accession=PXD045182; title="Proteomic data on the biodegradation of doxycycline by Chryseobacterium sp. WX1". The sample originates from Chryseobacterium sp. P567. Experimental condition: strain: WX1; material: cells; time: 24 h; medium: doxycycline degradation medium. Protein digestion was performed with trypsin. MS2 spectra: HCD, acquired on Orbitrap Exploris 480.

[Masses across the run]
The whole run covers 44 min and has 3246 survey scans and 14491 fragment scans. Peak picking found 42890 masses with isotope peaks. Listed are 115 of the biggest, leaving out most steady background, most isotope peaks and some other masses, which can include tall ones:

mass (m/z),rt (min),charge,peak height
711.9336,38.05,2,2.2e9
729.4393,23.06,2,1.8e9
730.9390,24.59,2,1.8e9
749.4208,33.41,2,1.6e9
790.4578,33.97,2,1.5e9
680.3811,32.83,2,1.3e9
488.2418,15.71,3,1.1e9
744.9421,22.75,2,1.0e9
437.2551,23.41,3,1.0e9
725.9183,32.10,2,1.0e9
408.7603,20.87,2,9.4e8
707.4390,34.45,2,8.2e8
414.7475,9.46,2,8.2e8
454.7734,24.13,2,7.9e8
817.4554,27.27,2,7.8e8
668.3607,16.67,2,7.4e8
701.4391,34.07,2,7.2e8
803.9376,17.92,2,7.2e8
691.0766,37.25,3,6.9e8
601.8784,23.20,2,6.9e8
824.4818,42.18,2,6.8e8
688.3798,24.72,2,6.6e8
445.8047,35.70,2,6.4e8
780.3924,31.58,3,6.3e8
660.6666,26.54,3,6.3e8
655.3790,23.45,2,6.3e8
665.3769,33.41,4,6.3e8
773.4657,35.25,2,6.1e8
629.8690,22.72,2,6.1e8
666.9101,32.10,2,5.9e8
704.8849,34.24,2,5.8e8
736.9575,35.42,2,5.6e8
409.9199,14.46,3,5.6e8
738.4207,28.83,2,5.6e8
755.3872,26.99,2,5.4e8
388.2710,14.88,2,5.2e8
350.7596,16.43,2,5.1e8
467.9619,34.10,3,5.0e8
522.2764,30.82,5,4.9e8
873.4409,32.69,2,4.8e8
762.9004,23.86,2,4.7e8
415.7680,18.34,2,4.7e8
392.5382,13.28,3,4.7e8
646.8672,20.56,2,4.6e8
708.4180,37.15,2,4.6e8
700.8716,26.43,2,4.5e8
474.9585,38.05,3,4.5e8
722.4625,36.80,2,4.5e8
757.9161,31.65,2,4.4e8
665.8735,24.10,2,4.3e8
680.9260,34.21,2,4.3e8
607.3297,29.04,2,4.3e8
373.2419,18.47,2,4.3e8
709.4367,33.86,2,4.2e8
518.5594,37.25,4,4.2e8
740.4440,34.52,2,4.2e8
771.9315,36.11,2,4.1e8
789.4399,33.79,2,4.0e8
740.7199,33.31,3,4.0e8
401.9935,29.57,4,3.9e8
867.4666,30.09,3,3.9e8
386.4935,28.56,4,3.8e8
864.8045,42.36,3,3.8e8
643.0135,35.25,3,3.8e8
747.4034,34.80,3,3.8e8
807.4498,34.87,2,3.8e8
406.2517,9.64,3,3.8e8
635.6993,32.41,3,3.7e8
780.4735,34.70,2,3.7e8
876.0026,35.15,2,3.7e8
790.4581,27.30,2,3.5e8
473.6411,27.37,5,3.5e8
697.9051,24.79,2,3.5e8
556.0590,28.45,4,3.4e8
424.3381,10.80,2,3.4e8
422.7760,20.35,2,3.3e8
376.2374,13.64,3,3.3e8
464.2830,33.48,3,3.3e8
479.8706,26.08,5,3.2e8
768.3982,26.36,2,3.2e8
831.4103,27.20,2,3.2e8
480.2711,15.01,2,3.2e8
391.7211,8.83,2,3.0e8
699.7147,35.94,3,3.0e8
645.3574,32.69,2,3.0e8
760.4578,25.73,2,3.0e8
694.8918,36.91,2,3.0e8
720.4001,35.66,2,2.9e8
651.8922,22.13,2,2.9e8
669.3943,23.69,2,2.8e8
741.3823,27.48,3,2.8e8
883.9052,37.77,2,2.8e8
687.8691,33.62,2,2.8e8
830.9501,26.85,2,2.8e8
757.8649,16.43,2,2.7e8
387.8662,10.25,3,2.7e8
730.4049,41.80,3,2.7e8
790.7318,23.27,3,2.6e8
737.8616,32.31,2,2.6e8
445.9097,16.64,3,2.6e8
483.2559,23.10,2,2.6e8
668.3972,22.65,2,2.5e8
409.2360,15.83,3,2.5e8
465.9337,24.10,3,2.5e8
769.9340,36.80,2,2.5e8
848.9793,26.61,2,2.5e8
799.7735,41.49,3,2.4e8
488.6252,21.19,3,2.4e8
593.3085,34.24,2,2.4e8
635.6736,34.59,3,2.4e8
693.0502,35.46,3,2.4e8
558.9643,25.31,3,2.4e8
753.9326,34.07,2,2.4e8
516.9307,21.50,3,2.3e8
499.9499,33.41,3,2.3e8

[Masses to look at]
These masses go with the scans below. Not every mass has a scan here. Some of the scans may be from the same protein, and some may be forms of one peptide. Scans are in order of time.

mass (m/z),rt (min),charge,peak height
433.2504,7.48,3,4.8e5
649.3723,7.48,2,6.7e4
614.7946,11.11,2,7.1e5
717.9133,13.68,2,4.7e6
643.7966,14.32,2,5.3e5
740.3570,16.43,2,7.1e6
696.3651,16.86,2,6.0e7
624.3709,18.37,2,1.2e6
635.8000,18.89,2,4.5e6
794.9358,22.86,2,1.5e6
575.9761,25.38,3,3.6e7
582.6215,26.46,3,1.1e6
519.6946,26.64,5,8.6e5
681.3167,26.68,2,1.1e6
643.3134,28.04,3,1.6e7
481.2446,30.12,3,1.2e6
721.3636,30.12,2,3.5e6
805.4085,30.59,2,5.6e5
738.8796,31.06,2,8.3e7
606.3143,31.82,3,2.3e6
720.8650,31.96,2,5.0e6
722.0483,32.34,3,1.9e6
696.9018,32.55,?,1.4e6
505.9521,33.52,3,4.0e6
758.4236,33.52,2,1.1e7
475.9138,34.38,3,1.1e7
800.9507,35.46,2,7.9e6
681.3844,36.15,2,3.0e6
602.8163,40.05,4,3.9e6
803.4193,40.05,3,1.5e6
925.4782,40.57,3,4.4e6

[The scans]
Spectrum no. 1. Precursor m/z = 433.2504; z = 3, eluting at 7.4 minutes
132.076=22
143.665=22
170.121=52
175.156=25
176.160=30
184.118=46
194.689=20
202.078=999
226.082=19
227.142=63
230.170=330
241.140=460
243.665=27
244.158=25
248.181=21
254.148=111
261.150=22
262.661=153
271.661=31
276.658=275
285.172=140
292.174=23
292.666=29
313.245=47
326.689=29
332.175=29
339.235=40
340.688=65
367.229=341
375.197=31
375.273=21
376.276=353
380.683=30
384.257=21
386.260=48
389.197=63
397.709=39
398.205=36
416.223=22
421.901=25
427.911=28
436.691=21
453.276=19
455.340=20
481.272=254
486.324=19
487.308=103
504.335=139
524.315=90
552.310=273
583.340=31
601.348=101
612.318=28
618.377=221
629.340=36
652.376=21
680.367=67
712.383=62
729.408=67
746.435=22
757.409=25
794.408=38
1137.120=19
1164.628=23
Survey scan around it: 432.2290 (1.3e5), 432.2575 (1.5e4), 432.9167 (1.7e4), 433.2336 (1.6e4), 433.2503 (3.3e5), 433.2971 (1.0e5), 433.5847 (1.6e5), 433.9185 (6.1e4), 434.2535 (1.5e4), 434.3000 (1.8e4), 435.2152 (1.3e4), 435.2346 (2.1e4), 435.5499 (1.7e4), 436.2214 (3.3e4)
Potential peptides:
1. (tmt)-HNAQNQK(tmt) - secure, 99%
Assignments: 376.276 -> y1 | 504.335 -> y2 | 618.377 -> y3 | 746.435 -> y4 | 367.229 -> b1 | 184.118 -> b1 2+ | 481.272 -> b2 | 241.140 -> b2 2+ | 552.310 -> b3 | 276.658 -> b3 2+ | 680.367 -> b4 | 340.688 -> b4 2+ | 794.408 -> b5 | 397.709 -> b5 2+ | 486.324 -> y2-H2O | 487.308 -> y2-NH3 | 244.158 -> y2-NH3 2+ | 601.348 -> y3-NH3 | 729.408 -> y4-NH3 | 332.175 -> b4-NH3 2+ | 389.197 -> b5-NH3 2+ | 339.235 -> a1 | 453.276 -> a2 | 524.315 -> a3 | 652.376 -> a4 | 230.170 -> cleaved tag

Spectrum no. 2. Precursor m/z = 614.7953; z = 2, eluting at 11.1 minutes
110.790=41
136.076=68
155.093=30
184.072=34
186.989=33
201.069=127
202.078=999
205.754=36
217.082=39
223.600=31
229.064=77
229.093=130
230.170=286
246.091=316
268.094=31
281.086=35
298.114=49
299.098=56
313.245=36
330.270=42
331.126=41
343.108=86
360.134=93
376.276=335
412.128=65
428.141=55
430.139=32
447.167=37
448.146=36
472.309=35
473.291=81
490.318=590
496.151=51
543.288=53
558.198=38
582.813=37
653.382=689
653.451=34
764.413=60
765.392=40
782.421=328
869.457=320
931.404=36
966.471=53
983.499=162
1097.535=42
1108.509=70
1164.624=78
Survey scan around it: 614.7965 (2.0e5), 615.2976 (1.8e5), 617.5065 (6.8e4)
Potential peptides:
1. MNNSEYNK(tmt) - secure, 99%
Assignments: 376.276 -> y1 | 490.318 -> y2 | 653.382 -> y3 | 782.421 -> y4 | 869.457 -> y5 | 983.499 -> y6 | 1097.535 -> y7 | 246.091 -> b2 | 360.134 -> b3 | 447.167 -> b4 | 472.309 -> y2-H2O | 473.291 -> y2-NH3 | 764.413 -> y4-H2O | 765.392 -> y4-NH3 | 966.471 -> y6-NH3 | 229.064 -> b2-NH3 | 343.108 -> b3-NH3 | 430.139 -> b4-NH3 | 558.198 -> b5-H2O | 217.082 -> internal SE | 229.093 -> internal NN | 331.126 -> internal NSE | 136.076 -> Y immonium | 230.170 -> cleaved tag

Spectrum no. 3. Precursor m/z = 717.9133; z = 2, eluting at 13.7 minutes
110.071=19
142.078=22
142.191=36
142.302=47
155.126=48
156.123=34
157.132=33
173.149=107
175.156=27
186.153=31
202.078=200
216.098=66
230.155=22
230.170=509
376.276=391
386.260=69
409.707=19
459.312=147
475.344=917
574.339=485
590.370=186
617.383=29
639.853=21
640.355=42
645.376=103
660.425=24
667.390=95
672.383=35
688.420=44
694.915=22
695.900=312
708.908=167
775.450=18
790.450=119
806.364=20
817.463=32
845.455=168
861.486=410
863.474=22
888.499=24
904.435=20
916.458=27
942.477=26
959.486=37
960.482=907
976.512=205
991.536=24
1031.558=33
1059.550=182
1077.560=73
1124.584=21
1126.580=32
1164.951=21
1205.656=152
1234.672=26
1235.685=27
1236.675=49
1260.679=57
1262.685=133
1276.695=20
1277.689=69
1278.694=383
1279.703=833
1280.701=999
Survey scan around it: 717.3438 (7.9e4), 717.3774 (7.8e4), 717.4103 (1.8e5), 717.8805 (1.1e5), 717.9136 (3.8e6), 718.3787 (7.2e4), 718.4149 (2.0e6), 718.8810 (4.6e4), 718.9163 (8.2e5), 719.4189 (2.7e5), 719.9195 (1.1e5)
Potential peptides:
1. TK(tmt)DAAEDVK(tmt) - secure, 99%
Assignments: 376.276 -> y1 | 475.344 -> y2 | 590.370 -> y3 | 790.450 -> y5 | 861.486 -> y6 | 976.512 -> y7 | 667.390 -> y8 2+ | 459.312 -> b2 | 574.339 -> b3 | 645.376 -> b4 | 845.455 -> b6 | 960.482 -> b7 | 1059.550 -> b8 | 959.486 -> y7-NH3 | 942.477 -> b7-H2O | 617.383 -> a4 | 817.463 -> a6 | 1031.558 -> a8 | 708.908 -> parent-H2O 2+ | 230.170 -> cleaved tag

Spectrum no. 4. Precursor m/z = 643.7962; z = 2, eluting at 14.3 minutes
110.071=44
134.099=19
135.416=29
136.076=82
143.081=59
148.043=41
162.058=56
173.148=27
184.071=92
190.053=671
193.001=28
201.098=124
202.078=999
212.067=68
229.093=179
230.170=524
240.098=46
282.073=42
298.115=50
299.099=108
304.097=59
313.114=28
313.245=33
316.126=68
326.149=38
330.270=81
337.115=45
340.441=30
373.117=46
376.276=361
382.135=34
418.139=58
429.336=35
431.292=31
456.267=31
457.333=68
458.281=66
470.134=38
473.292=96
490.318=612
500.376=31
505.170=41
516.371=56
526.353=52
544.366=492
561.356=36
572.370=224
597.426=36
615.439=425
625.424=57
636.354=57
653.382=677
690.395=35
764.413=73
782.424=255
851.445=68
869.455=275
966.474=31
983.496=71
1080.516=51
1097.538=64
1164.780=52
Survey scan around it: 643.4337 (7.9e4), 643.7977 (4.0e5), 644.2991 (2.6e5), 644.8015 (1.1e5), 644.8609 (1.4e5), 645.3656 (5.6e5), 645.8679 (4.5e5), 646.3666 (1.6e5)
Relative to scan 2, this peptide measures about 58.00 Da heavier. The peaks in common include that scan's y1, y2, y3, y4, y5, y6 and y7. Shifted by that mass: scan 2's b2 to 304.097, b3 to 418.139, b4 to 505.170.
Potential peptides:
1. (ac)-M(ox)NNSEYNK(tmt) - secure, 99%
Assignments: 376.276 -> y1 | 490.318 -> y2 | 653.382 -> y3 | 782.424 -> y4 | 869.455 -> y5 | 983.496 -> y6 | 1097.538 -> y7 | 190.053 -> b1 | 304.097 -> b2 | 418.139 -> b3 | 505.170 -> b4 | 473.292 -> y2-NH3 | 636.354 -> y3-NH3 | 764.413 -> y4-H2O | 851.445 -> y5-H2O | 966.474 -> y6-NH3 | 1080.516 -> y7-NH3 | 240.098 -> b2-CH4SO | 162.058 -> a1 | 201.098 -> internal NN-CO | 229.093 -> internal NN | 298.115 -> internal NNS-H2O | 316.126 -> internal NNS | 136.076 -> Y immonium | 230.170 -> cleaved tag

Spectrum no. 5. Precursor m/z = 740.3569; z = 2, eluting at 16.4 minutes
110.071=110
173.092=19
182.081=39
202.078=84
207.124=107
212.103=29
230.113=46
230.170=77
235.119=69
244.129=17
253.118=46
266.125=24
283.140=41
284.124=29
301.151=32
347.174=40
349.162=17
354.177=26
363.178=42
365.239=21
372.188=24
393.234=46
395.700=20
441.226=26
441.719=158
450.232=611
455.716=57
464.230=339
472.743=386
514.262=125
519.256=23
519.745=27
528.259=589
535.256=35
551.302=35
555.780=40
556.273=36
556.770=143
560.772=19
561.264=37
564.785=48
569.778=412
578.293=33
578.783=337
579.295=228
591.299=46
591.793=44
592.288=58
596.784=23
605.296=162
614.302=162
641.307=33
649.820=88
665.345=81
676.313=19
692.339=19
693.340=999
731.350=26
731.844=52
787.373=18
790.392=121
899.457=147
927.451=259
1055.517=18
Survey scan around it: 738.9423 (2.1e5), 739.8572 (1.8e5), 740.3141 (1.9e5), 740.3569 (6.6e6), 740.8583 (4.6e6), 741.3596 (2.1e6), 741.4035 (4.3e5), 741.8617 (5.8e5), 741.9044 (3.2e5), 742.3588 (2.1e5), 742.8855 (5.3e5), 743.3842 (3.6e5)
Potential peptides:
1. (tmt)-YGENPHQTAAY - secure, 99%
Assignments: 182.081 -> y1 | 253.118 -> y2 | 787.373 -> y7 | 393.234 -> b1 | 579.295 -> b3 | 693.340 -> b4 | 790.392 -> b5 | 927.451 -> b6 | 464.230 -> b6 2+ | 1055.517 -> b7 | 528.259 -> b7 2+ | 578.783 -> b8 2+ | 614.302 -> b9 2+ | 649.820 -> b10 2+ | 535.256 -> y5-H2O | 676.313 -> b4-NH3 | 455.716 -> b6-NH3 2+ | 519.256 -> b7-H2O 2+ | 519.745 -> b7-NH3 2+ | 569.778 -> b8-H2O 2+ | 605.296 -> b9-H2O 2+ | 641.307 -> b10-NH3 2+ | 365.239 -> a1 | 551.302 -> a3 | 665.345 -> a4 | 899.457 -> a6 | 731.350 -> parent-H2O 2+ | 731.844 -> parent-NH3 2+ | 173.092 -> internal TA | 207.124 -> internal PH-CO | 212.103 -> internal NP | 230.113 -> internal QT | 235.119 -> internal PH | 244.129 -> internal TAA | 266.125 -> internal HQ | 283.140 -> internal QTA-H2O | 301.151 -> internal QTA | 349.162 -> internal NPH | 363.178 -> internal PHQ | 372.188 -> internal QTAA | 110.071 -> H immonium | 230.170 -> cleaved tag

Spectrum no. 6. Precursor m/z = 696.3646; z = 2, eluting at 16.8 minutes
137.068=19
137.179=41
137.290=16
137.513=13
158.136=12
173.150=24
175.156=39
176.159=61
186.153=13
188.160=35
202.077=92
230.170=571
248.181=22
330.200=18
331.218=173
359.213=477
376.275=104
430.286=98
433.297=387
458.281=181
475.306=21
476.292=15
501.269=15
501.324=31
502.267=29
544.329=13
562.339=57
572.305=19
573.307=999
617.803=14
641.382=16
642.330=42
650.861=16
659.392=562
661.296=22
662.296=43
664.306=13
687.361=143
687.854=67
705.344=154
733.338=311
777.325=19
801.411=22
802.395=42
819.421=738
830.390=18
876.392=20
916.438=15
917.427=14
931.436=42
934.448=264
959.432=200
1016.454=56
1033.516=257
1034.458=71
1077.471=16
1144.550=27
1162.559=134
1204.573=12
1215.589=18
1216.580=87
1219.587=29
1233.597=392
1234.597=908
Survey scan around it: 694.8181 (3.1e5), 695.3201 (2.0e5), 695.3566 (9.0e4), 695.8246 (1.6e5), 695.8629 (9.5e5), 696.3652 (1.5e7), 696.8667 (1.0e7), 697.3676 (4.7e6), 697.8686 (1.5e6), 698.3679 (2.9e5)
Potential peptides:
1. (tmt)-EVDC(cam)PEGK(tmt) - secure, 99%
Assignments: 376.275 -> y1 | 433.297 -> y2 | 562.339 -> y3 | 659.392 -> y4 | 330.200 -> y4 2+ | 819.421 -> y5 | 934.448 -> y6 | 1033.516 -> y7 | 359.213 -> b1 | 458.281 -> b2 | 573.307 -> b3 | 733.338 -> b4 | 830.390 -> b5 | 959.432 -> b6 | 1016.454 -> b7 | 544.329 -> y3-H2O | 641.382 -> y4-H2O | 801.411 -> y5-H2O | 802.395 -> y5-NH3 | 916.438 -> y6-H2O | 917.427 -> y6-NH3 | 331.218 -> a1 | 430.286 -> a2 | 705.344 -> a4 | 931.436 -> a6 | 687.361 -> parent-H2O 2+ | 687.854 -> parent-NH3 2+ | 230.170 -> cleaved tag

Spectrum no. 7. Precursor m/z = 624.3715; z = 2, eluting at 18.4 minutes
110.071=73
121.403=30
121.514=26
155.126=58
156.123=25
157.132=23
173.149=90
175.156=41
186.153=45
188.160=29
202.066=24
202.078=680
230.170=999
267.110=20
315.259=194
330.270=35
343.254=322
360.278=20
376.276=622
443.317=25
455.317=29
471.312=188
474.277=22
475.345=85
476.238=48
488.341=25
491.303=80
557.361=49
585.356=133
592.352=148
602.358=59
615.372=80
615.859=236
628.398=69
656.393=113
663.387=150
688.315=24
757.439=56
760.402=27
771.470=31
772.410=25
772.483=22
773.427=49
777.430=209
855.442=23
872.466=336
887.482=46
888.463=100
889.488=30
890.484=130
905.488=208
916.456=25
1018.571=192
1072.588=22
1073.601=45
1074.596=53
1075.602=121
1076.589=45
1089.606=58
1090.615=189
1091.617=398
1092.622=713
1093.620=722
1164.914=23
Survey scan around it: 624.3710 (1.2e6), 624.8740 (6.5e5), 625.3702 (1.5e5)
Potential peptides:
1. (tmt)-LQNATDK(tmt) - secure, 99%
Assignments: 376.276 -> y1 | 491.303 -> y2 | 592.352 -> y3 | 663.387 -> y4 | 777.430 -> y5 | 905.488 -> y6 | 343.254 -> b1 | 471.312 -> b2 | 585.356 -> b3 | 656.393 -> b4 | 757.439 -> b5 | 872.466 -> b6 | 474.277 -> y2-NH3 | 760.402 -> y5-NH3 | 887.482 -> y6-H2O | 888.463 -> y6-NH3 | 855.442 -> b6-NH3 | 315.259 -> a1 | 443.317 -> a2 | 557.361 -> a3 | 628.398 -> a4 | 615.372 -> parent-H2O 2+ | 615.859 -> parent-NH3 2+ | 230.170 -> cleaved tag

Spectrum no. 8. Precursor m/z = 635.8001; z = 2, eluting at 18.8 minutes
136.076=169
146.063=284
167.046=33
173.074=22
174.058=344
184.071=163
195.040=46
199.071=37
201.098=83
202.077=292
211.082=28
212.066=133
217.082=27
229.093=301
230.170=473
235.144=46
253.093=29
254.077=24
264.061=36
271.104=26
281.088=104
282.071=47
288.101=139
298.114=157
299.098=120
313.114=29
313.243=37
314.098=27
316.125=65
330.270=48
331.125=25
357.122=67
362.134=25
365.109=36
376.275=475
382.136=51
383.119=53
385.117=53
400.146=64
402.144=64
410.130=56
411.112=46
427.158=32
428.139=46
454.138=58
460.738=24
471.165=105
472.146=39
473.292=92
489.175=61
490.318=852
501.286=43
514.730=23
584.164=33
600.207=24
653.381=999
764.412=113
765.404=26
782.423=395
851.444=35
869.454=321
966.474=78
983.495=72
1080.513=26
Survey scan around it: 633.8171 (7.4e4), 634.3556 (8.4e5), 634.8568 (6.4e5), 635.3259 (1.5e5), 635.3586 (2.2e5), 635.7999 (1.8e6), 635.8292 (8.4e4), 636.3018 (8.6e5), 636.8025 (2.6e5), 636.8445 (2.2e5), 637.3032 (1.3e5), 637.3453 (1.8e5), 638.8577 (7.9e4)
Relative to scan 4, this peptide measures about 15.99 Da lighter. Recurring here: scan 4's y1, y2, y3, y4, y5 and y6. Moved by the same mass: scan 4's b1 to 174.058, b2 to 288.101, b3 to 402.144, b4 to 489.175.
Potential peptides:
1. (ac)-MNNSEYNK(tmt) - secure, 99%
Assignments: 376.275 -> y1 | 490.318 -> y2 | 653.381 -> y3 | 782.423 -> y4 | 869.454 -> y5 | 983.495 -> y6 | 174.058 -> b1 | 288.101 -> b2 | 402.144 -> b3 | 489.175 -> b4 | 473.292 -> y2-NH3 | 764.412 -> y4-H2O | 765.404 -> y4-NH3 | 851.444 -> y5-H2O | 966.474 -> y6-NH3 | 1080.513 -> y7-NH3 | 385.117 -> b3-NH3 | 471.165 -> b4-H2O | 472.146 -> b4-NH3 | 600.207 -> b5-H2O | 146.063 -> a1 | 199.071 -> internal SE-H2O | 201.098 -> internal NN-CO | 217.082 -> internal SE | 229.093 -> internal NN | 298.114 -> internal NNS-H2O | 313.114 -> internal NSE-H2O | 316.125 -> internal NNS | 331.125 -> internal NSE | 136.076 -> Y immonium | 230.170 -> cleaved tag

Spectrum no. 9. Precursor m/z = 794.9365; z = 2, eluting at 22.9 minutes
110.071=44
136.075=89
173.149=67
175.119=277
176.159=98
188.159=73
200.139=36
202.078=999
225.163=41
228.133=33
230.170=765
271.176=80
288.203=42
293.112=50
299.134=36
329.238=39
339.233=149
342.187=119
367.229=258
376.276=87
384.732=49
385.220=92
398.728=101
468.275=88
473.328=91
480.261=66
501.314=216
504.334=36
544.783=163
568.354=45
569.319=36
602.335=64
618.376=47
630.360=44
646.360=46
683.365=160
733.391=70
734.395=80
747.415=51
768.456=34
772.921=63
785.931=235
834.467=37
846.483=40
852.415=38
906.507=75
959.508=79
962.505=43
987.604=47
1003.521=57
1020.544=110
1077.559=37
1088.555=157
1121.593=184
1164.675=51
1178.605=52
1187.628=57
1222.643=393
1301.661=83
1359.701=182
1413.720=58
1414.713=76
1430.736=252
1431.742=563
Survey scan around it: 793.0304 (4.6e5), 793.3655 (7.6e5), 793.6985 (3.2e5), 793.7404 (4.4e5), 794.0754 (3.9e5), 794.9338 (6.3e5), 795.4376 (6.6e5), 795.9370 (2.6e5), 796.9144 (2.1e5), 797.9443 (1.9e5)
Potential peptides:
1. (tmt)-HTTNIYEVNIR - secure, 99%
Assignments: 175.119 -> y1 | 288.203 -> y2 | 501.314 -> y4 | 630.360 -> y5 | 906.507 -> y7 | 1020.544 -> y8 | 1121.593 -> y9 | 1222.643 -> y10 | 367.229 -> b1 | 468.275 -> b2 | 569.319 -> b3 | 683.365 -> b4 | 398.728 -> b5 2+ | 959.508 -> b6 | 480.261 -> b6 2+ | 1088.555 -> b7 | 544.783 -> b7 2+ | 1187.628 -> b8 | 1301.661 -> b9 | 271.176 -> y2-NH3 | 385.220 -> y3-NH3 | 1003.521 -> y8-NH3 | 339.233 -> a1 | 785.931 -> parent-H2O 2+ | 200.139 -> internal NI-CO | 228.133 -> internal NI | 293.112 -> internal YE | 110.071 -> H immonium | 136.075 -> Y immonium | 230.170 -> cleaved tag

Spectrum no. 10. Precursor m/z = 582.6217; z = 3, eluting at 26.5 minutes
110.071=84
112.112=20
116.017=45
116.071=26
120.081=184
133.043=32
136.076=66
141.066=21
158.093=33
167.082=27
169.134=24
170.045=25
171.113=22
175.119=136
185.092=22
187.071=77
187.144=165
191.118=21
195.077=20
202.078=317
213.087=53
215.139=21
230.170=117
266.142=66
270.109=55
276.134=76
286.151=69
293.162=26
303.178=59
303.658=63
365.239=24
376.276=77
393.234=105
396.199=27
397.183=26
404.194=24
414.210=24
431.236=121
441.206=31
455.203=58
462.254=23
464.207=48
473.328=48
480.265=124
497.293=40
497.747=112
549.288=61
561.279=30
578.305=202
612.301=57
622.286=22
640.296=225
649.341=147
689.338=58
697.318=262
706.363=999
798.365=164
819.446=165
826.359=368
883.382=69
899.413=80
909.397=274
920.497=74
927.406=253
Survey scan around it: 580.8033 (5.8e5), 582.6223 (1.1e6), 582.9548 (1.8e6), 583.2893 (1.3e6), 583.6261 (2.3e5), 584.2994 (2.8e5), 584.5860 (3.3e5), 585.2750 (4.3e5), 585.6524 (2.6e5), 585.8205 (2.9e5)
Potential peptides:
1. (tmt)-YSC(cam)GETIGAFQQR - secure, 99%
Assignments: 175.119 -> y1 | 303.178 -> y2 | 431.236 -> y3 | 578.305 -> y4 | 649.341 -> y5 | 706.363 -> y6 | 819.446 -> y7 | 920.497 -> y8 | 393.234 -> b1 | 480.265 -> b2 | 640.296 -> b3 | 697.318 -> b4 | 826.359 -> b5 | 927.406 -> b6 | 158.093 -> y1-NH3 | 286.151 -> y2-NH3 | 414.210 -> y3-NH3 | 561.279 -> y4-NH3 | 689.338 -> y6-NH3 | 462.254 -> b2-H2O | 622.286 -> b3-H2O | 909.397 -> b6-H2O | 365.239 -> a1 | 612.301 -> a3 | 798.365 -> a5 | 899.413 -> a6 | 171.113 -> internal IG | 187.071 -> internal GE | 187.144 -> internal TI-CO | 215.139 -> internal TI | 276.134 -> internal FQ | 404.194 -> internal FQQ | 120.081 -> F immonium | 133.043 -> C(cam) immonium | 136.076 -> Y immonium | 230.170 -> cleaved tag

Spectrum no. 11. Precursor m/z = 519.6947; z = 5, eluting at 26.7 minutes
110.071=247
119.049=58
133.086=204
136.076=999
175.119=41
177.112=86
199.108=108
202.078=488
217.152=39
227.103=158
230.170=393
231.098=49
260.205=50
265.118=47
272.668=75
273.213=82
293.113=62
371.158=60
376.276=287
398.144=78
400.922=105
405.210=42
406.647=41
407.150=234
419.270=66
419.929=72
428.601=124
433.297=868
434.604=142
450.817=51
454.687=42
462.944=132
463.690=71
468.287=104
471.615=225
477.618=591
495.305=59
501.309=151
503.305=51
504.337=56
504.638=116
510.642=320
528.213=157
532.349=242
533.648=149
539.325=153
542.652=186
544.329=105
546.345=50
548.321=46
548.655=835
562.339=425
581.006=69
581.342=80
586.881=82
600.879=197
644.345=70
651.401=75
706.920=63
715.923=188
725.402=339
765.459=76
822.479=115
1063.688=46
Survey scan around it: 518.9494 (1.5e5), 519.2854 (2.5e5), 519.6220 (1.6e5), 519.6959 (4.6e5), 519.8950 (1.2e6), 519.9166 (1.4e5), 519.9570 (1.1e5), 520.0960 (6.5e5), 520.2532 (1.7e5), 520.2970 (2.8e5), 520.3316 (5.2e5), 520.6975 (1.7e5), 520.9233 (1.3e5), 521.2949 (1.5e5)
Potential peptides:
1. (tmt)-K(tmt)LTVYHTEVNPEYEGK(tmt) - secure, 98%
Assignments: 376.276 -> y1 | 433.297 -> y2 | 217.152 -> y2 2+ | 562.339 -> y3 | 725.402 -> y4 | 450.817 -> b4 2+ | 1063.688 -> b5 | 532.349 -> b5 2+ | 600.879 -> b6 2+ | 400.922 -> b6 3+ | 651.401 -> b7 2+ | 434.604 -> b7 3+ | 715.923 -> b8 2+ | 477.618 -> b8 3+ | 765.459 -> b9 2+ | 510.642 -> b9 3+ | 822.479 -> b10 2+ | 548.655 -> b10 3+ | 581.006 -> b11 3+ | 544.329 -> y3-H2O | 272.668 -> y3-H2O 2+ | 706.920 -> b8-H2O 2+ | 199.108 -> internal PE-CO | 227.103 -> internal PE | 231.098 -> internal TE | 265.118 -> internal EY-CO | 293.113 -> internal EY | 110.071 -> H immonium | 136.076 -> Y immonium | 230.170 -> cleaved tag | 581.342 -> b11 3+ M+1

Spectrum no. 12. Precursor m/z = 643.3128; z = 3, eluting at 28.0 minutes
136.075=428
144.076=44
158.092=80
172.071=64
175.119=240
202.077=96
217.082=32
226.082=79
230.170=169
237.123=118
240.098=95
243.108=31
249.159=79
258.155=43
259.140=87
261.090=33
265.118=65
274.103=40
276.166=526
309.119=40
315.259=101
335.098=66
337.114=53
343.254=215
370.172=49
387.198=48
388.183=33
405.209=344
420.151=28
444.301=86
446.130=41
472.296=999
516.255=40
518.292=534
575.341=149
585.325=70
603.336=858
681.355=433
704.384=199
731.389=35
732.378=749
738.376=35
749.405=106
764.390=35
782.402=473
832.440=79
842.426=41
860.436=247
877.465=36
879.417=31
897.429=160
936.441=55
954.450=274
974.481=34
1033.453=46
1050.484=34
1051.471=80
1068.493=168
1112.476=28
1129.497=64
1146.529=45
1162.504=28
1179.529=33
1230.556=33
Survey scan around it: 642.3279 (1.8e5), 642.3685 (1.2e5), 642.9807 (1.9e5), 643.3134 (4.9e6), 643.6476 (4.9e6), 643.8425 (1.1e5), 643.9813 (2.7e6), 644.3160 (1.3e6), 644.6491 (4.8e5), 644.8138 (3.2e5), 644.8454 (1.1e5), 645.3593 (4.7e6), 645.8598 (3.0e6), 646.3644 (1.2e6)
Potential peptides:
1. (tmt)-IEMEQNGDTYIETR - uncertain, 60%
2. (tmt)-LEMEQNGDTYIETR - uncertain, 40%
Assignments, assuming the first: 175.119 -> y1 | 276.166 -> y2 | 405.209 -> y3 | 518.292 -> y4 | 681.355 -> y5 | 782.402 -> y6 | 897.429 -> y7 | 954.450 -> y8 | 1068.493 -> y9 | 343.254 -> b1 | 472.296 -> b2 | 603.336 -> b3 | 732.378 -> b4 | 860.436 -> b5 | 974.481 -> b6 | 1146.529 -> b8 | 158.092 -> y1-NH3 | 258.155 -> y2-H2O | 259.140 -> y2-NH3 | 387.198 -> y3-H2O | 388.183 -> y3-NH3 | 764.390 -> y6-H2O | 879.417 -> y7-H2O | 936.441 -> y8-H2O | 1050.484 -> y9-H2O | 1051.471 -> y9-NH3 | 1179.529 -> y10-NH3 | 585.325 -> b3-H2O | 842.426 -> b5-H2O | 1129.497 -> b8-NH3 | 1230.556 -> b9-NH3 | 315.259 -> a1 | 444.301 -> a2 | 575.341 -> a3 | 704.384 -> a4 | 832.440 -> a5 | 144.076 -> internal NG-CO | 172.071 -> internal NG | 217.082 -> internal DT | 237.123 -> internal TY-CO | 243.108 -> internal QN | 261.090 -> internal EM | 265.118 -> internal TY | 274.103 -> internal GDT | 136.075 -> Y immonium | 230.170 -> cleaved tag

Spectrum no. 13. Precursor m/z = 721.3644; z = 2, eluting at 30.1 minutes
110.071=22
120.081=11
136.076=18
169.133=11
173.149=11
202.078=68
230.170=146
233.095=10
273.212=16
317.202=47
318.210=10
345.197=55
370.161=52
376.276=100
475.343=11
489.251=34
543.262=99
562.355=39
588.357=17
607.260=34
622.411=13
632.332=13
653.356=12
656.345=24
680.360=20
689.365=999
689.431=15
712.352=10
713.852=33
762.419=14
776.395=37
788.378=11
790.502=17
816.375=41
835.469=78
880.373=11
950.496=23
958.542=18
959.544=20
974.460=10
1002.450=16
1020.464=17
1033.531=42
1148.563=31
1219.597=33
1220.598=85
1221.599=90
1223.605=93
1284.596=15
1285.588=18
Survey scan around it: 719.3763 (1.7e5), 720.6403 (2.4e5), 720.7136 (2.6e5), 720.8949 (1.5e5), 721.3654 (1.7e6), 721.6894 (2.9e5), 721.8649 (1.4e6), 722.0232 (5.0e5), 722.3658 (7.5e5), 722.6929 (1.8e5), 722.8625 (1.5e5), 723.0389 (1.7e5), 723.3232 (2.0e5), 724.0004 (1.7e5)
Potential peptides:
1. (tmt)-DM(ox)DLC(cam)WK(tmt) - probable, 90%
Assignments: 376.276 -> y1 | 562.355 -> y2 | 835.469 -> y4 | 950.496 -> y5 | 345.197 -> b1 | 607.260 -> b3 | 880.373 -> b5 | 1033.531 -> y6-CH4SO | 543.262 -> b3-CH4SO | 656.345 -> b4-CH4SO | 816.375 -> b5-CH4SO | 1002.450 -> b6-CH4SO | 317.202 -> a1 | 689.365 -> parent-CH4SO 2+ | 712.352 -> parent-H2O 2+ | 230.170 -> cleaved tag

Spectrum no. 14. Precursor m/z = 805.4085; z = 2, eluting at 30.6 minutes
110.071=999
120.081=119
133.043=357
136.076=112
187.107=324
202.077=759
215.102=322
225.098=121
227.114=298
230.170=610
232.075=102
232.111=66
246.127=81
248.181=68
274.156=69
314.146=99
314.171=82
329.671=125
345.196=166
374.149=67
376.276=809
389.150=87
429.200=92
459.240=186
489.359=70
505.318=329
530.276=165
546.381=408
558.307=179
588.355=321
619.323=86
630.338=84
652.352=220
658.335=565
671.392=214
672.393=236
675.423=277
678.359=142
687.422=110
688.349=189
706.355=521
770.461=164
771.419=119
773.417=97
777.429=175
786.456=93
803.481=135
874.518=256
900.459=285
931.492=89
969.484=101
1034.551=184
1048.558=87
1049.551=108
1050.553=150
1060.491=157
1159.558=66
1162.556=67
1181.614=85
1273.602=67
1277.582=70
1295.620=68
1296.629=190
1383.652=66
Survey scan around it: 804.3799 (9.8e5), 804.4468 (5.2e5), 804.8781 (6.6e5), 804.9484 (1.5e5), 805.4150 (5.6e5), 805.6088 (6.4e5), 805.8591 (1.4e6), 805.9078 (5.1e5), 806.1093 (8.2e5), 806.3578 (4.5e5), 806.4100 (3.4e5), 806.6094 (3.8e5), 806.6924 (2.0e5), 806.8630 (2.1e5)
Potential peptides:
1. DVVDFC(cam)AQEGIK(tmt) - secure, 99%
Assignments: 376.276 -> y1 | 489.359 -> y2 | 546.381 -> y3 | 675.423 -> y4 | 803.481 -> y5 | 874.518 -> y6 | 1034.551 -> y7 | 1181.614 -> y8 | 215.102 -> b2 | 314.171 -> b3 | 429.200 -> b4 | 786.456 -> y5-NH3 | 187.107 -> a2 | 120.081 -> F immonium | 133.043 -> C(cam) immonium | 230.170 -> cleaved tag

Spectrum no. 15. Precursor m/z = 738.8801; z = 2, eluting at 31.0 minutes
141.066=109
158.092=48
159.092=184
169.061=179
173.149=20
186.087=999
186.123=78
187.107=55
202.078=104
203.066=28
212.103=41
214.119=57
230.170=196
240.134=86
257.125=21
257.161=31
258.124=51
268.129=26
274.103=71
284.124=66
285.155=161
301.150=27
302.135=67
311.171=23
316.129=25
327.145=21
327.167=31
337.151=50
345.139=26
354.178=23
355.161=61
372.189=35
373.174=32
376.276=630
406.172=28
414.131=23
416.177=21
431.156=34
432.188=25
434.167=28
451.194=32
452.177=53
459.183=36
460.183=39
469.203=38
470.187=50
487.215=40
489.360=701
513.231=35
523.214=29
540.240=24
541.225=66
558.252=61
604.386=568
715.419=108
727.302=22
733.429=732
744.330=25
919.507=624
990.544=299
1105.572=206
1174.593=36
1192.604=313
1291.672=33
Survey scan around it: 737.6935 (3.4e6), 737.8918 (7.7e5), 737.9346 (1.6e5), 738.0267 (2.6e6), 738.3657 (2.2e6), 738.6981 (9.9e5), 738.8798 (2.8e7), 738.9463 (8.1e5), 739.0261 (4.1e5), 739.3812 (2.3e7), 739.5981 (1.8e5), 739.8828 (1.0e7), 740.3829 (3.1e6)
Potential peptides:
1. ANVSDAWEDIK(tmt) - secure, 99%
Assignments: 376.276 -> y1 | 489.360 -> y2 | 604.386 -> y3 | 733.429 -> y4 | 919.507 -> y5 | 990.544 -> y6 | 1105.572 -> y7 | 1192.604 -> y8 | 1291.672 -> y9 | 186.087 -> b2 | 285.155 -> b3 | 372.189 -> b4 | 487.215 -> b5 | 558.252 -> b6 | 744.330 -> b7 | 715.419 -> y4-H2O | 1174.593 -> y8-H2O | 169.061 -> b2-NH3 | 268.129 -> b3-NH3 | 354.178 -> b4-H2O | 355.161 -> b4-NH3 | 469.203 -> b5-H2O | 470.187 -> b5-NH3 | 540.240 -> b6-H2O | 541.225 -> b6-NH3 | 727.302 -> b7-NH3 | 158.092 -> a2 | 257.161 -> a3 | 186.123 -> internal NV-CO | 187.107 -> internal VS | 203.066 -> internal SD | 214.119 -> internal NV | 258.124 -> internal AW | 274.103 -> internal SDA | 284.124 -> internal VSD-H2O | 301.150 -> internal NVS | 302.135 -> internal VSD | 316.129 -> internal WE | 373.174 -> internal VSDA | 416.177 -> internal NVSD | 431.156 -> internal WED | 460.183 -> internal SDAW | 159.092 -> W immonium | 230.170 -> cleaved tag

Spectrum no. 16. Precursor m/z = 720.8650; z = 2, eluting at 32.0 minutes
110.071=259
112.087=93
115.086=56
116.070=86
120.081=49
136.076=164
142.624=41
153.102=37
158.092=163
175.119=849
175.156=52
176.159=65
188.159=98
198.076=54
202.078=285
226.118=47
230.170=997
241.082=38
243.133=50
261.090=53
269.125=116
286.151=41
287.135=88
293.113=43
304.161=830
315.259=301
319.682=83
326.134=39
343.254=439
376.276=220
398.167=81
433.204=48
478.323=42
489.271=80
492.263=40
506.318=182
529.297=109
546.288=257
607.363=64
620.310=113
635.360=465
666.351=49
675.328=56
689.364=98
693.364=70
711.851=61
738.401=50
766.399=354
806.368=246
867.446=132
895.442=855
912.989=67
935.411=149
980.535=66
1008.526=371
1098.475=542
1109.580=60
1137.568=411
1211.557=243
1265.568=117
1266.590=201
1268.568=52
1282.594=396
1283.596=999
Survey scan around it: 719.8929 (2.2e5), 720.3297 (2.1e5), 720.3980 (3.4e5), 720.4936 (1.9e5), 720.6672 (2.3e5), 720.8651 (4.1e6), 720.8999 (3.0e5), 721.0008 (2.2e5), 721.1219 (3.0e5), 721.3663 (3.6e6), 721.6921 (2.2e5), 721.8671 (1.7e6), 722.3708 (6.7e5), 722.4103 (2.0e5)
Potential peptides:
1. (tmt)-LYEMELEER - secure, 99%
Assignments: 175.119 -> y1 | 304.161 -> y2 | 433.204 -> y3 | 546.288 -> y4 | 675.328 -> y5 | 806.368 -> y6 | 935.411 -> y7 | 1098.475 -> y8 | 343.254 -> b1 | 506.318 -> b2 | 635.360 -> b3 | 766.399 -> b4 | 895.442 -> b5 | 1008.526 -> b6 | 1137.568 -> b7 | 158.092 -> y1-NH3 | 286.151 -> y2-H2O | 287.135 -> y2-NH3 | 315.259 -> a1 | 478.323 -> a2 | 607.363 -> a3 | 738.401 -> a4 | 867.446 -> a5 | 980.535 -> a6 | 1109.580 -> a7 | 243.133 -> internal EL | 261.090 -> internal EM | 293.113 -> internal YE | 112.087 -> R-NH3 immonium | 136.076 -> Y immonium | 230.170 -> cleaved tag

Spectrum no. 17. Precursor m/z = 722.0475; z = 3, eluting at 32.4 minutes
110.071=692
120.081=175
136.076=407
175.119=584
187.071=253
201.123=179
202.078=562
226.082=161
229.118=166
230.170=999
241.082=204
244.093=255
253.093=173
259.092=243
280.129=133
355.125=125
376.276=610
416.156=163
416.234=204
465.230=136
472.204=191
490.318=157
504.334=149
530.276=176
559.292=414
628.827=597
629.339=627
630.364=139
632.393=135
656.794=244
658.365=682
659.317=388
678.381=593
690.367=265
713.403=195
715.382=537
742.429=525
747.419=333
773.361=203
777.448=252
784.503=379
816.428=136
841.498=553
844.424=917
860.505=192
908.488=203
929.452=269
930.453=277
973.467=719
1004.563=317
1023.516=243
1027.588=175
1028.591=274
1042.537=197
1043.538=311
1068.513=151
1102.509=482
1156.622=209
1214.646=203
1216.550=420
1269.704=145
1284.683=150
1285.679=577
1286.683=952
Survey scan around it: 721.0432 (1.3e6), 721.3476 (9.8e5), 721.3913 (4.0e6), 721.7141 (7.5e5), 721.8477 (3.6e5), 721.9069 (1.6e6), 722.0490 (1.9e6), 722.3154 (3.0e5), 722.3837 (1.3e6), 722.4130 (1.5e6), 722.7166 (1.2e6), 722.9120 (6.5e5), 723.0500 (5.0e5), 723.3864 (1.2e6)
Potential peptides:
1. (tmt)-DGQVLVYHDMVGMNK(tmt) - secure, 99%
Assignments: 376.276 -> y1 | 490.318 -> y2 | 678.381 -> y4 | 777.448 -> y5 | 908.488 -> y6 | 1023.516 -> y7 | 530.276 -> b3 | 629.339 -> b4 | 742.429 -> b5 | 841.498 -> b6 | 1004.563 -> b7 | 628.827 -> b9 2+ | 416.156 -> internal YHD | 110.071 -> H immonium | 136.076 -> Y immonium | 230.170 -> cleaved tag

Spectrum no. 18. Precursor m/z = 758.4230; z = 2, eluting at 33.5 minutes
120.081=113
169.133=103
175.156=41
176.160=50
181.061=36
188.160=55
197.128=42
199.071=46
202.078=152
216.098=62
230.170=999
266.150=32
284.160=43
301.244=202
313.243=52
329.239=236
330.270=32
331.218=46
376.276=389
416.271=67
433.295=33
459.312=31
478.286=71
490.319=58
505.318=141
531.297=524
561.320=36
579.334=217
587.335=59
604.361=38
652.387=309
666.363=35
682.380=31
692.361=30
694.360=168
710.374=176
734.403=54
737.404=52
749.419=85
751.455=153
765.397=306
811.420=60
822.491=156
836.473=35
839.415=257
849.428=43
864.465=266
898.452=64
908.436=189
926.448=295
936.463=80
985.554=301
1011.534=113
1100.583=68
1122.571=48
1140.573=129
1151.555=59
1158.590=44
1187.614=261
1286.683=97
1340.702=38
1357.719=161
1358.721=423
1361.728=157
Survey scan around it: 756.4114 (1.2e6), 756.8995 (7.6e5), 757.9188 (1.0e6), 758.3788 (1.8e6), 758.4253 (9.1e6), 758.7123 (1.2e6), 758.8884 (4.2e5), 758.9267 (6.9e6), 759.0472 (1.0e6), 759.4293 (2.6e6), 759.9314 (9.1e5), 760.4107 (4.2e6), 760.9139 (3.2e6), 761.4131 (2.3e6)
Potential peptides:
1. (tmt)-VSDYAVFEK(tmt) - secure, 99%
Assignments: 376.276 -> y1 | 505.318 -> y2 | 652.387 -> y3 | 751.455 -> y4 | 822.491 -> y5 | 985.554 -> y6 | 1100.583 -> y7 | 1187.614 -> y8 | 329.239 -> b1 | 416.271 -> b2 | 531.297 -> b3 | 694.360 -> b4 | 765.397 -> b5 | 864.465 -> b6 | 1011.534 -> b7 | 1140.573 -> b8 | 1122.571 -> b8-H2O | 301.244 -> a1 | 666.363 -> a4 | 737.404 -> a5 | 836.473 -> a6 | 749.419 -> parent-H2O 2+ | 120.081 -> F immonium | 230.170 -> cleaved tag

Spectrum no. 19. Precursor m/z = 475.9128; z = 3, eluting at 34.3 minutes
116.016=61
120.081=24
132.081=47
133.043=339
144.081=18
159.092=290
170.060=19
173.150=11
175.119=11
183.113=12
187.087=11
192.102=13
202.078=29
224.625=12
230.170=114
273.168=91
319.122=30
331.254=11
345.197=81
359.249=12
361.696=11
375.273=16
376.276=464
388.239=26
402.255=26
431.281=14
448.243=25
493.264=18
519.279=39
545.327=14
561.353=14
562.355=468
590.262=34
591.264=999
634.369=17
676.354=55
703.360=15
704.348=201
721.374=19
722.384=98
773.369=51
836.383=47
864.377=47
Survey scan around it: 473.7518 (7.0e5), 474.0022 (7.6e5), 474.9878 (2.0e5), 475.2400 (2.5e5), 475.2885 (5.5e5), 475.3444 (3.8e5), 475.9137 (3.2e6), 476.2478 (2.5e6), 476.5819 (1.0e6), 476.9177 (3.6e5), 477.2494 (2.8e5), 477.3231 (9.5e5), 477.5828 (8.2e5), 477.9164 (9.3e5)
Compared with scan 13, this peptide measures about 16.00 Da lighter. The peaks in common include scan 13's b1, y1 and y2. Moved by the same mass: scan 13's b3 to 591.264, b5 to 864.377.
Potential peptides:
1. (tmt)-DMDLC(cam)WK(tmt) - probable, 95%
Assignments: 376.276 -> y1 | 562.355 -> y2 | 722.384 -> y3 | 361.696 -> y3 2+ | 345.197 -> b1 | 591.264 -> b3 | 704.348 -> b4 | 864.377 -> b5 | 359.249 -> y1-NH3 | 545.327 -> y2-NH3 | 273.168 -> y2-NH3 2+ | 448.243 -> a2 | 676.354 -> a4 | 836.383 -> a5 | 133.043 -> C(cam) immonium | 159.092 -> W immonium | 230.170 -> cleaved tag

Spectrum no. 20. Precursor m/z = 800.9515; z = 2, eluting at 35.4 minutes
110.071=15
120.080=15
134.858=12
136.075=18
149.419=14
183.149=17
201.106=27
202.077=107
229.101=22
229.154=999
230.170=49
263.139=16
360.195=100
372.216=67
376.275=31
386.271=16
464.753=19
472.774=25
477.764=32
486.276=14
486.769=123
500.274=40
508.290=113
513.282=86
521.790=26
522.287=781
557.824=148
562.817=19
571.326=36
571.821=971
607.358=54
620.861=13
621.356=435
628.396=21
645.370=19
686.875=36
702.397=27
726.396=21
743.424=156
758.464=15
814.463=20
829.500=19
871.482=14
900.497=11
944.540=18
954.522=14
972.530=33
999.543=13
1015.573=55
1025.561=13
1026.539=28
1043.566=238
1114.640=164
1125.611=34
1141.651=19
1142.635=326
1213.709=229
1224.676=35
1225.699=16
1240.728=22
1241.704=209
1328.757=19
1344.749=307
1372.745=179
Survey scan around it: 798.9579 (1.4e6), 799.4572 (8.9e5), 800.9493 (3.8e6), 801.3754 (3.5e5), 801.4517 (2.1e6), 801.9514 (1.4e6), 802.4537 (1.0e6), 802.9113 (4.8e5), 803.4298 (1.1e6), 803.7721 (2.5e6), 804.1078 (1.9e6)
Potential peptides:
1. (tmt)-RLEDAGTAVVMPL - secure, 99%
Assignments: 229.154 -> y2 | 360.195 -> y3 | 386.271 -> b1 | 628.396 -> b3 | 743.424 -> b4 | 814.463 -> b5 | 871.482 -> b6 | 972.530 -> b7 | 486.769 -> b7 2+ | 1043.566 -> b8 | 522.287 -> b8 2+ | 1142.635 -> b9 | 571.821 -> b9 2+ | 1241.704 -> b10 | 621.356 -> b10 2+ | 1372.745 -> b11 | 686.875 -> b11 2+ | 726.396 -> b4-NH3 | 954.522 -> b7-H2O | 477.764 -> b7-H2O 2+ | 1025.561 -> b8-H2O | 1026.539 -> b8-NH3 | 513.282 -> b8-H2O 2+ | 1125.611 -> b9-NH3 | 562.817 -> b9-H2O 2+ | 1224.676 -> b10-NH3 | 944.540 -> a7 | 1015.573 -> a8 | 1114.640 -> a9 | 1213.709 -> a10 | 1344.749 -> a11 | 201.106 -> internal MP-CO | 229.101 -> internal MP | 230.170 -> cleaved tag

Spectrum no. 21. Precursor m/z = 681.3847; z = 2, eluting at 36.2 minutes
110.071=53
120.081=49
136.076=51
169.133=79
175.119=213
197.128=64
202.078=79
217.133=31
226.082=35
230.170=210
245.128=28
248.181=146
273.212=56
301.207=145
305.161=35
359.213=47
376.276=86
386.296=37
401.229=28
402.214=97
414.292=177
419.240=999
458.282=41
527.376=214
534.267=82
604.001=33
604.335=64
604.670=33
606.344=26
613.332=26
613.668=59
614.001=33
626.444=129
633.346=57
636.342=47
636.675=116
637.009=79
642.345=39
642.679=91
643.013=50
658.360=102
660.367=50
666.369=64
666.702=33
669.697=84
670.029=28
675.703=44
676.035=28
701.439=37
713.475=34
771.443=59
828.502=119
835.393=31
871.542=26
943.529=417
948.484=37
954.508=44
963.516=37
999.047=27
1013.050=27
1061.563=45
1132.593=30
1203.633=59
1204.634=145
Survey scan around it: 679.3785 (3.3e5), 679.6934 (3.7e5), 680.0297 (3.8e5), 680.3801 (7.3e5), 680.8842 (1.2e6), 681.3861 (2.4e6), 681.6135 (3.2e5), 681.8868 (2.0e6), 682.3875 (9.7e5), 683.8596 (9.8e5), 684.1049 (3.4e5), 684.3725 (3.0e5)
Potential peptides:
1. (tmt)-ALLVSDDPFR - secure, 99%
Assignments: 175.119 -> y1 | 419.240 -> y3 | 534.267 -> y4 | 835.393 -> y7 | 948.484 -> y8 | 1061.563 -> y9 | 301.207 -> b1 | 414.292 -> b2 | 527.376 -> b3 | 626.444 -> b4 | 713.475 -> b5 | 828.502 -> b6 | 943.529 -> b7 | 305.161 -> y2-NH3 | 401.229 -> y3-H2O | 402.214 -> y3-NH3 | 273.212 -> a1 | 386.296 -> a2 | 217.133 -> internal PF-CO | 245.128 -> internal PF | 120.081 -> F immonium | 230.170 -> cleaved tag

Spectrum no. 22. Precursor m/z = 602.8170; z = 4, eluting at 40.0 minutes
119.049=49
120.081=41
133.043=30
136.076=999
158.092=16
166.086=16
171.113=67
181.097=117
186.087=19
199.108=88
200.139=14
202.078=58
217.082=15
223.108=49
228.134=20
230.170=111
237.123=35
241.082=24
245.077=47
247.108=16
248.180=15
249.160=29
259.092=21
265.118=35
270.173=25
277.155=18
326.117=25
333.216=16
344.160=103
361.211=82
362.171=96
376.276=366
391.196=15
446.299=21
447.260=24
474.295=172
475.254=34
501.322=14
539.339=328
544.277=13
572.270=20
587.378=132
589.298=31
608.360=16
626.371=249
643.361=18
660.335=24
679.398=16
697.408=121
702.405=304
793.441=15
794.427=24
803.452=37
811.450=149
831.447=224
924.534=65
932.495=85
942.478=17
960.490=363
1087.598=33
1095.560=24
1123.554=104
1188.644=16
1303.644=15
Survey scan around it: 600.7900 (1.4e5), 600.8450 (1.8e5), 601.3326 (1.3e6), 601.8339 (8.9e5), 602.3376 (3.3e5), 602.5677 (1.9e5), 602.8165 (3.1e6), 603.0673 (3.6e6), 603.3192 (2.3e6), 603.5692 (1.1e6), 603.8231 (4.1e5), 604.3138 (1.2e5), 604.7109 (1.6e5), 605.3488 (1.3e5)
Potential peptides:
1. (tmt)-MLLDEEYPTYLNASYK(tmt) - secure, 99%
Assignments: 376.276 -> y1 | 539.339 -> y2 | 270.173 -> y2 2+ | 626.371 -> y3 | 697.408 -> y4 | 811.450 -> y5 | 924.534 -> y6 | 1087.598 -> y7 | 1188.644 -> y8 | 361.211 -> b1 | 474.295 -> b2 | 587.378 -> b3 | 702.405 -> b4 | 831.447 -> b5 | 960.490 -> b6 | 1123.554 -> b7 | 608.360 -> y3-H2O | 679.398 -> y4-H2O | 793.441 -> y5-H2O | 794.427 -> y5-NH3 | 942.478 -> b6-H2O | 1303.644 -> b9-H2O | 333.216 -> a1 | 446.299 -> a2 | 803.452 -> a5 | 932.495 -> a6 | 1095.560 -> a7 | 158.092 -> internal NA-CO | 171.113 -> internal PT-CO | 181.097 -> internal PT-H2O | 186.087 -> internal NA | 199.108 -> internal PT | 200.139 -> internal LN-CO | 217.082 -> internal DE-CO | 228.134 -> internal LN | 237.123 -> internal TY-CO | 241.082 -> internal EE-H2O | 245.077 -> internal DE | 247.108 -> internal TY-H2O | 249.160 -> internal YL-CO | 259.092 -> internal EE | 265.118 -> internal TY | 277.155 -> internal YL | 344.160 -> internal YPT-H2O | 362.171 -> internal YPT | 391.196 -> internal YLN | 475.254 -> internal PTYL | 589.298 -> internal PTYLN | 660.335 -> internal PTYLNA | 136.076 -> Y immonium | 230.170 -> cleaved tag

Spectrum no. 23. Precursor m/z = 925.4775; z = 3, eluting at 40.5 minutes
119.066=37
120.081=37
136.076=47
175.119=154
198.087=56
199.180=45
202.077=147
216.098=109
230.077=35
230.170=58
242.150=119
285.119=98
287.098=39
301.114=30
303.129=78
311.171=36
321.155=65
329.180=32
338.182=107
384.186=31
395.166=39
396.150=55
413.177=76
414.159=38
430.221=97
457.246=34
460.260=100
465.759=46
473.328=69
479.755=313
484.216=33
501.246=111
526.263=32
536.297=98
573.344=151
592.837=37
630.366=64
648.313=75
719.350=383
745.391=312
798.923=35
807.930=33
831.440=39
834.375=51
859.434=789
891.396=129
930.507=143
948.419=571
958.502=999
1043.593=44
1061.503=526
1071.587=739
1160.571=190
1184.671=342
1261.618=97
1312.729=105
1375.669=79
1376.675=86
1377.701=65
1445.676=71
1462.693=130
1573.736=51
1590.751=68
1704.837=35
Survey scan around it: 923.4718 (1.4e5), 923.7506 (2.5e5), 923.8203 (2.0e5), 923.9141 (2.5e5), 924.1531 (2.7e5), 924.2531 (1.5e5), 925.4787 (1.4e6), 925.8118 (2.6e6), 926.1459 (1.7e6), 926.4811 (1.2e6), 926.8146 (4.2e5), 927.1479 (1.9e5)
Potential peptides:
1. (tmt)-TEIGDNVIIQSNTVLGGDAFYYR - secure, 99%
Assignments: 175.119 -> y1 | 338.182 -> y2 | 501.246 -> y3 | 648.313 -> y4 | 719.350 -> y5 | 834.375 -> y6 | 891.396 -> y7 | 948.419 -> y8 | 1061.503 -> y9 | 1160.571 -> y10 | 1261.618 -> y11 | 1375.669 -> y12 | 1462.693 -> y13 | 1590.751 -> y14 | 460.260 -> b2 | 573.344 -> b3 | 630.366 -> b4 | 745.391 -> b5 | 859.434 -> b6 | 958.502 -> b7 | 1071.587 -> b8 | 1184.671 -> b9 | 1312.729 -> b10 | 321.155 -> y2-NH3 | 484.216 -> y3-NH3 | 1445.676 -> y13-NH3 | 1573.736 -> y14-NH3 | 831.440 -> a6 | 930.507 -> a7 | 1043.593 -> a8 | 198.087 -> internal QS-H2O | 216.098 -> internal QS | 230.077 -> internal DN | 242.150 -> internal IQ | 285.119 -> internal SNT-H2O | 287.098 -> internal GDN | 301.114 -> internal GGDA | 303.129 -> internal SNT | 311.171 -> internal IQS-H2O | 329.180 -> internal IQS | 120.081 -> F immonium | 136.076 -> Y immonium | 230.170 -> cleaved tag | 1376.675 -> y12 M+1

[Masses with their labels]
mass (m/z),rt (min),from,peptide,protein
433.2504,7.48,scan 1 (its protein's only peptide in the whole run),(tmt)-HNAQNQK(tmt),Sigma-70 family RNA polymerase sigma factor (A0A411DHY9) (rests on one peptide)
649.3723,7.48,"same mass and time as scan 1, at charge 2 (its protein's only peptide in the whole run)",(tmt)-HNAQNQK(tmt),Sigma-70 family RNA polymerase sigma factor (A0A411DHY9) (rests on one peptide)
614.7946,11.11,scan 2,MNNSEYNK(tmt),YtxH domain-containing protein (A0A411DTF5)
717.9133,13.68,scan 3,TK(tmt)DAAEDVK(tmt),YtxH domain-containing protein (A0A411DTF5)
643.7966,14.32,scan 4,(ac)-M(ox)NNSEYNK(tmt),YtxH domain-containing protein (A0A411DTF5)
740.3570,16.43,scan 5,(tmt)-YGENPHQTAAY,purH
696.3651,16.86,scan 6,(tmt)-EVDC(cam)PEGK(tmt),UDP-3-O-(3-hydroxymyristoyl)glucosamine N-acyltransferase (A0A411DJK5)
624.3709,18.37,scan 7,(tmt)-LQNATDK(tmt),YtxH domain-containing protein (A0A411DTF5)
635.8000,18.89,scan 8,(ac)-MNNSEYNK(tmt),YtxH domain-containing protein (A0A411DTF5)
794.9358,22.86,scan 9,(tmt)-HTTNIYEVNIR,"a variant or close relative of 1,4-alpha-glucan branching protein (A0A411DJ89)"
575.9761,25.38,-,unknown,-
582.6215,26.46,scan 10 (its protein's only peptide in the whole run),(tmt)-YSC(cam)GETIGAFQQR,AraC family transcriptional regulator (A0AAD0YSG9) (rests on one peptide)
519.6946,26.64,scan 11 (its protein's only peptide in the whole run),(tmt)-K(tmt)LTVYHTEVNPEYEGK(tmt),N-acetyltransferase (A0A411DKM0) (rests on one peptide)
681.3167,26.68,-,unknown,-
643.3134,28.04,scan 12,(tmt)-IEMEQNGDTYIETR (I or L uncertain),purH
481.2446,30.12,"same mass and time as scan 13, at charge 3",(tmt)-DM(ox)DLC(cam)WK(tmt),purH
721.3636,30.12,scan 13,(tmt)-DM(ox)DLC(cam)WK(tmt),purH
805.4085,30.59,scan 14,DVVDFC(cam)AQEGIK(tmt),purH
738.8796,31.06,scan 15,ANVSDAWEDIK(tmt),YtxH domain-containing protein (A0A411DTF5)
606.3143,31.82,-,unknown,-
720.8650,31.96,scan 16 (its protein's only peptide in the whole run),(tmt)-LYEMELEER,prfB (rests on one peptide)
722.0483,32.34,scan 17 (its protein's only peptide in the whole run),(tmt)-DGQVLVYHDMVGMNK(tmt),panB (rests on one peptide)
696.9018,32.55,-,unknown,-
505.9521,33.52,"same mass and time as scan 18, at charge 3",(tmt)-VSDYAVFEK(tmt),"1,4-alpha-glucan branching protein (A0A411DJ89)"
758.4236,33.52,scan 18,(tmt)-VSDYAVFEK(tmt),"1,4-alpha-glucan branching protein (A0A411DJ89)"
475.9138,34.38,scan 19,(tmt)-DMDLC(cam)WK(tmt),purH
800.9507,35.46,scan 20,(tmt)-RLEDAGTAVVMPL,thiG
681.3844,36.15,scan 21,(tmt)-ALLVSDDPFR,UDP-3-O-(3-hydroxymyristoyl)glucosamine N-acyltransferase (A0A411DJK5)
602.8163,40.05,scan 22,(tmt)-MLLDEEYPTYLNASYK(tmt),purH
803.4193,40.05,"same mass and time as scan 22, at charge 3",(tmt)-MLLDEEYPTYLNASYK(tmt),purH
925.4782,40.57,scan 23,(tmt)-TEIGDNVIIQSNTVLGGDAFYYR,UDP-3-O-(3-hydroxymyristoyl)glucosamine N-acyltransferase (A0A411DJK5)

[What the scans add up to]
- Scans 2, 3, 4, 7, 8 and 15: 4 peptides of YtxH domain-containing protein (EU348_21415, A0A411DTF5, Chryseobacterium indologenes). These scans cover residues 1-8, 20-26, 63-73 and 83-91 of its 99 residues.
- Scans 5, 12, 13, 14, 19 and 22: 5 peptides of Bifunctional purine biosynthesis protein PurH (purH, A0AAD0YSB6, Chryseobacterium indologenes). These scans cover residues 155-168, 189-204, 211-221, 249-255 and 459-470 of its 505 residues.
- Scans 6, 21 and 23: 3 peptides of UDP-3-O-(3-hydroxymyristoyl)glucosamine N-acyltransferase (EU348_04935, A0A411DJK5, Chryseobacterium indologenes). These scans cover residues 67-84 and 142-164 of its 300 residues.
- Scans 9 and 18: 2 peptides of 1,4-alpha-glucan branching protein (EU348_04245, A0A411DJ89, Chryseobacterium indologenes) or of its close relatives.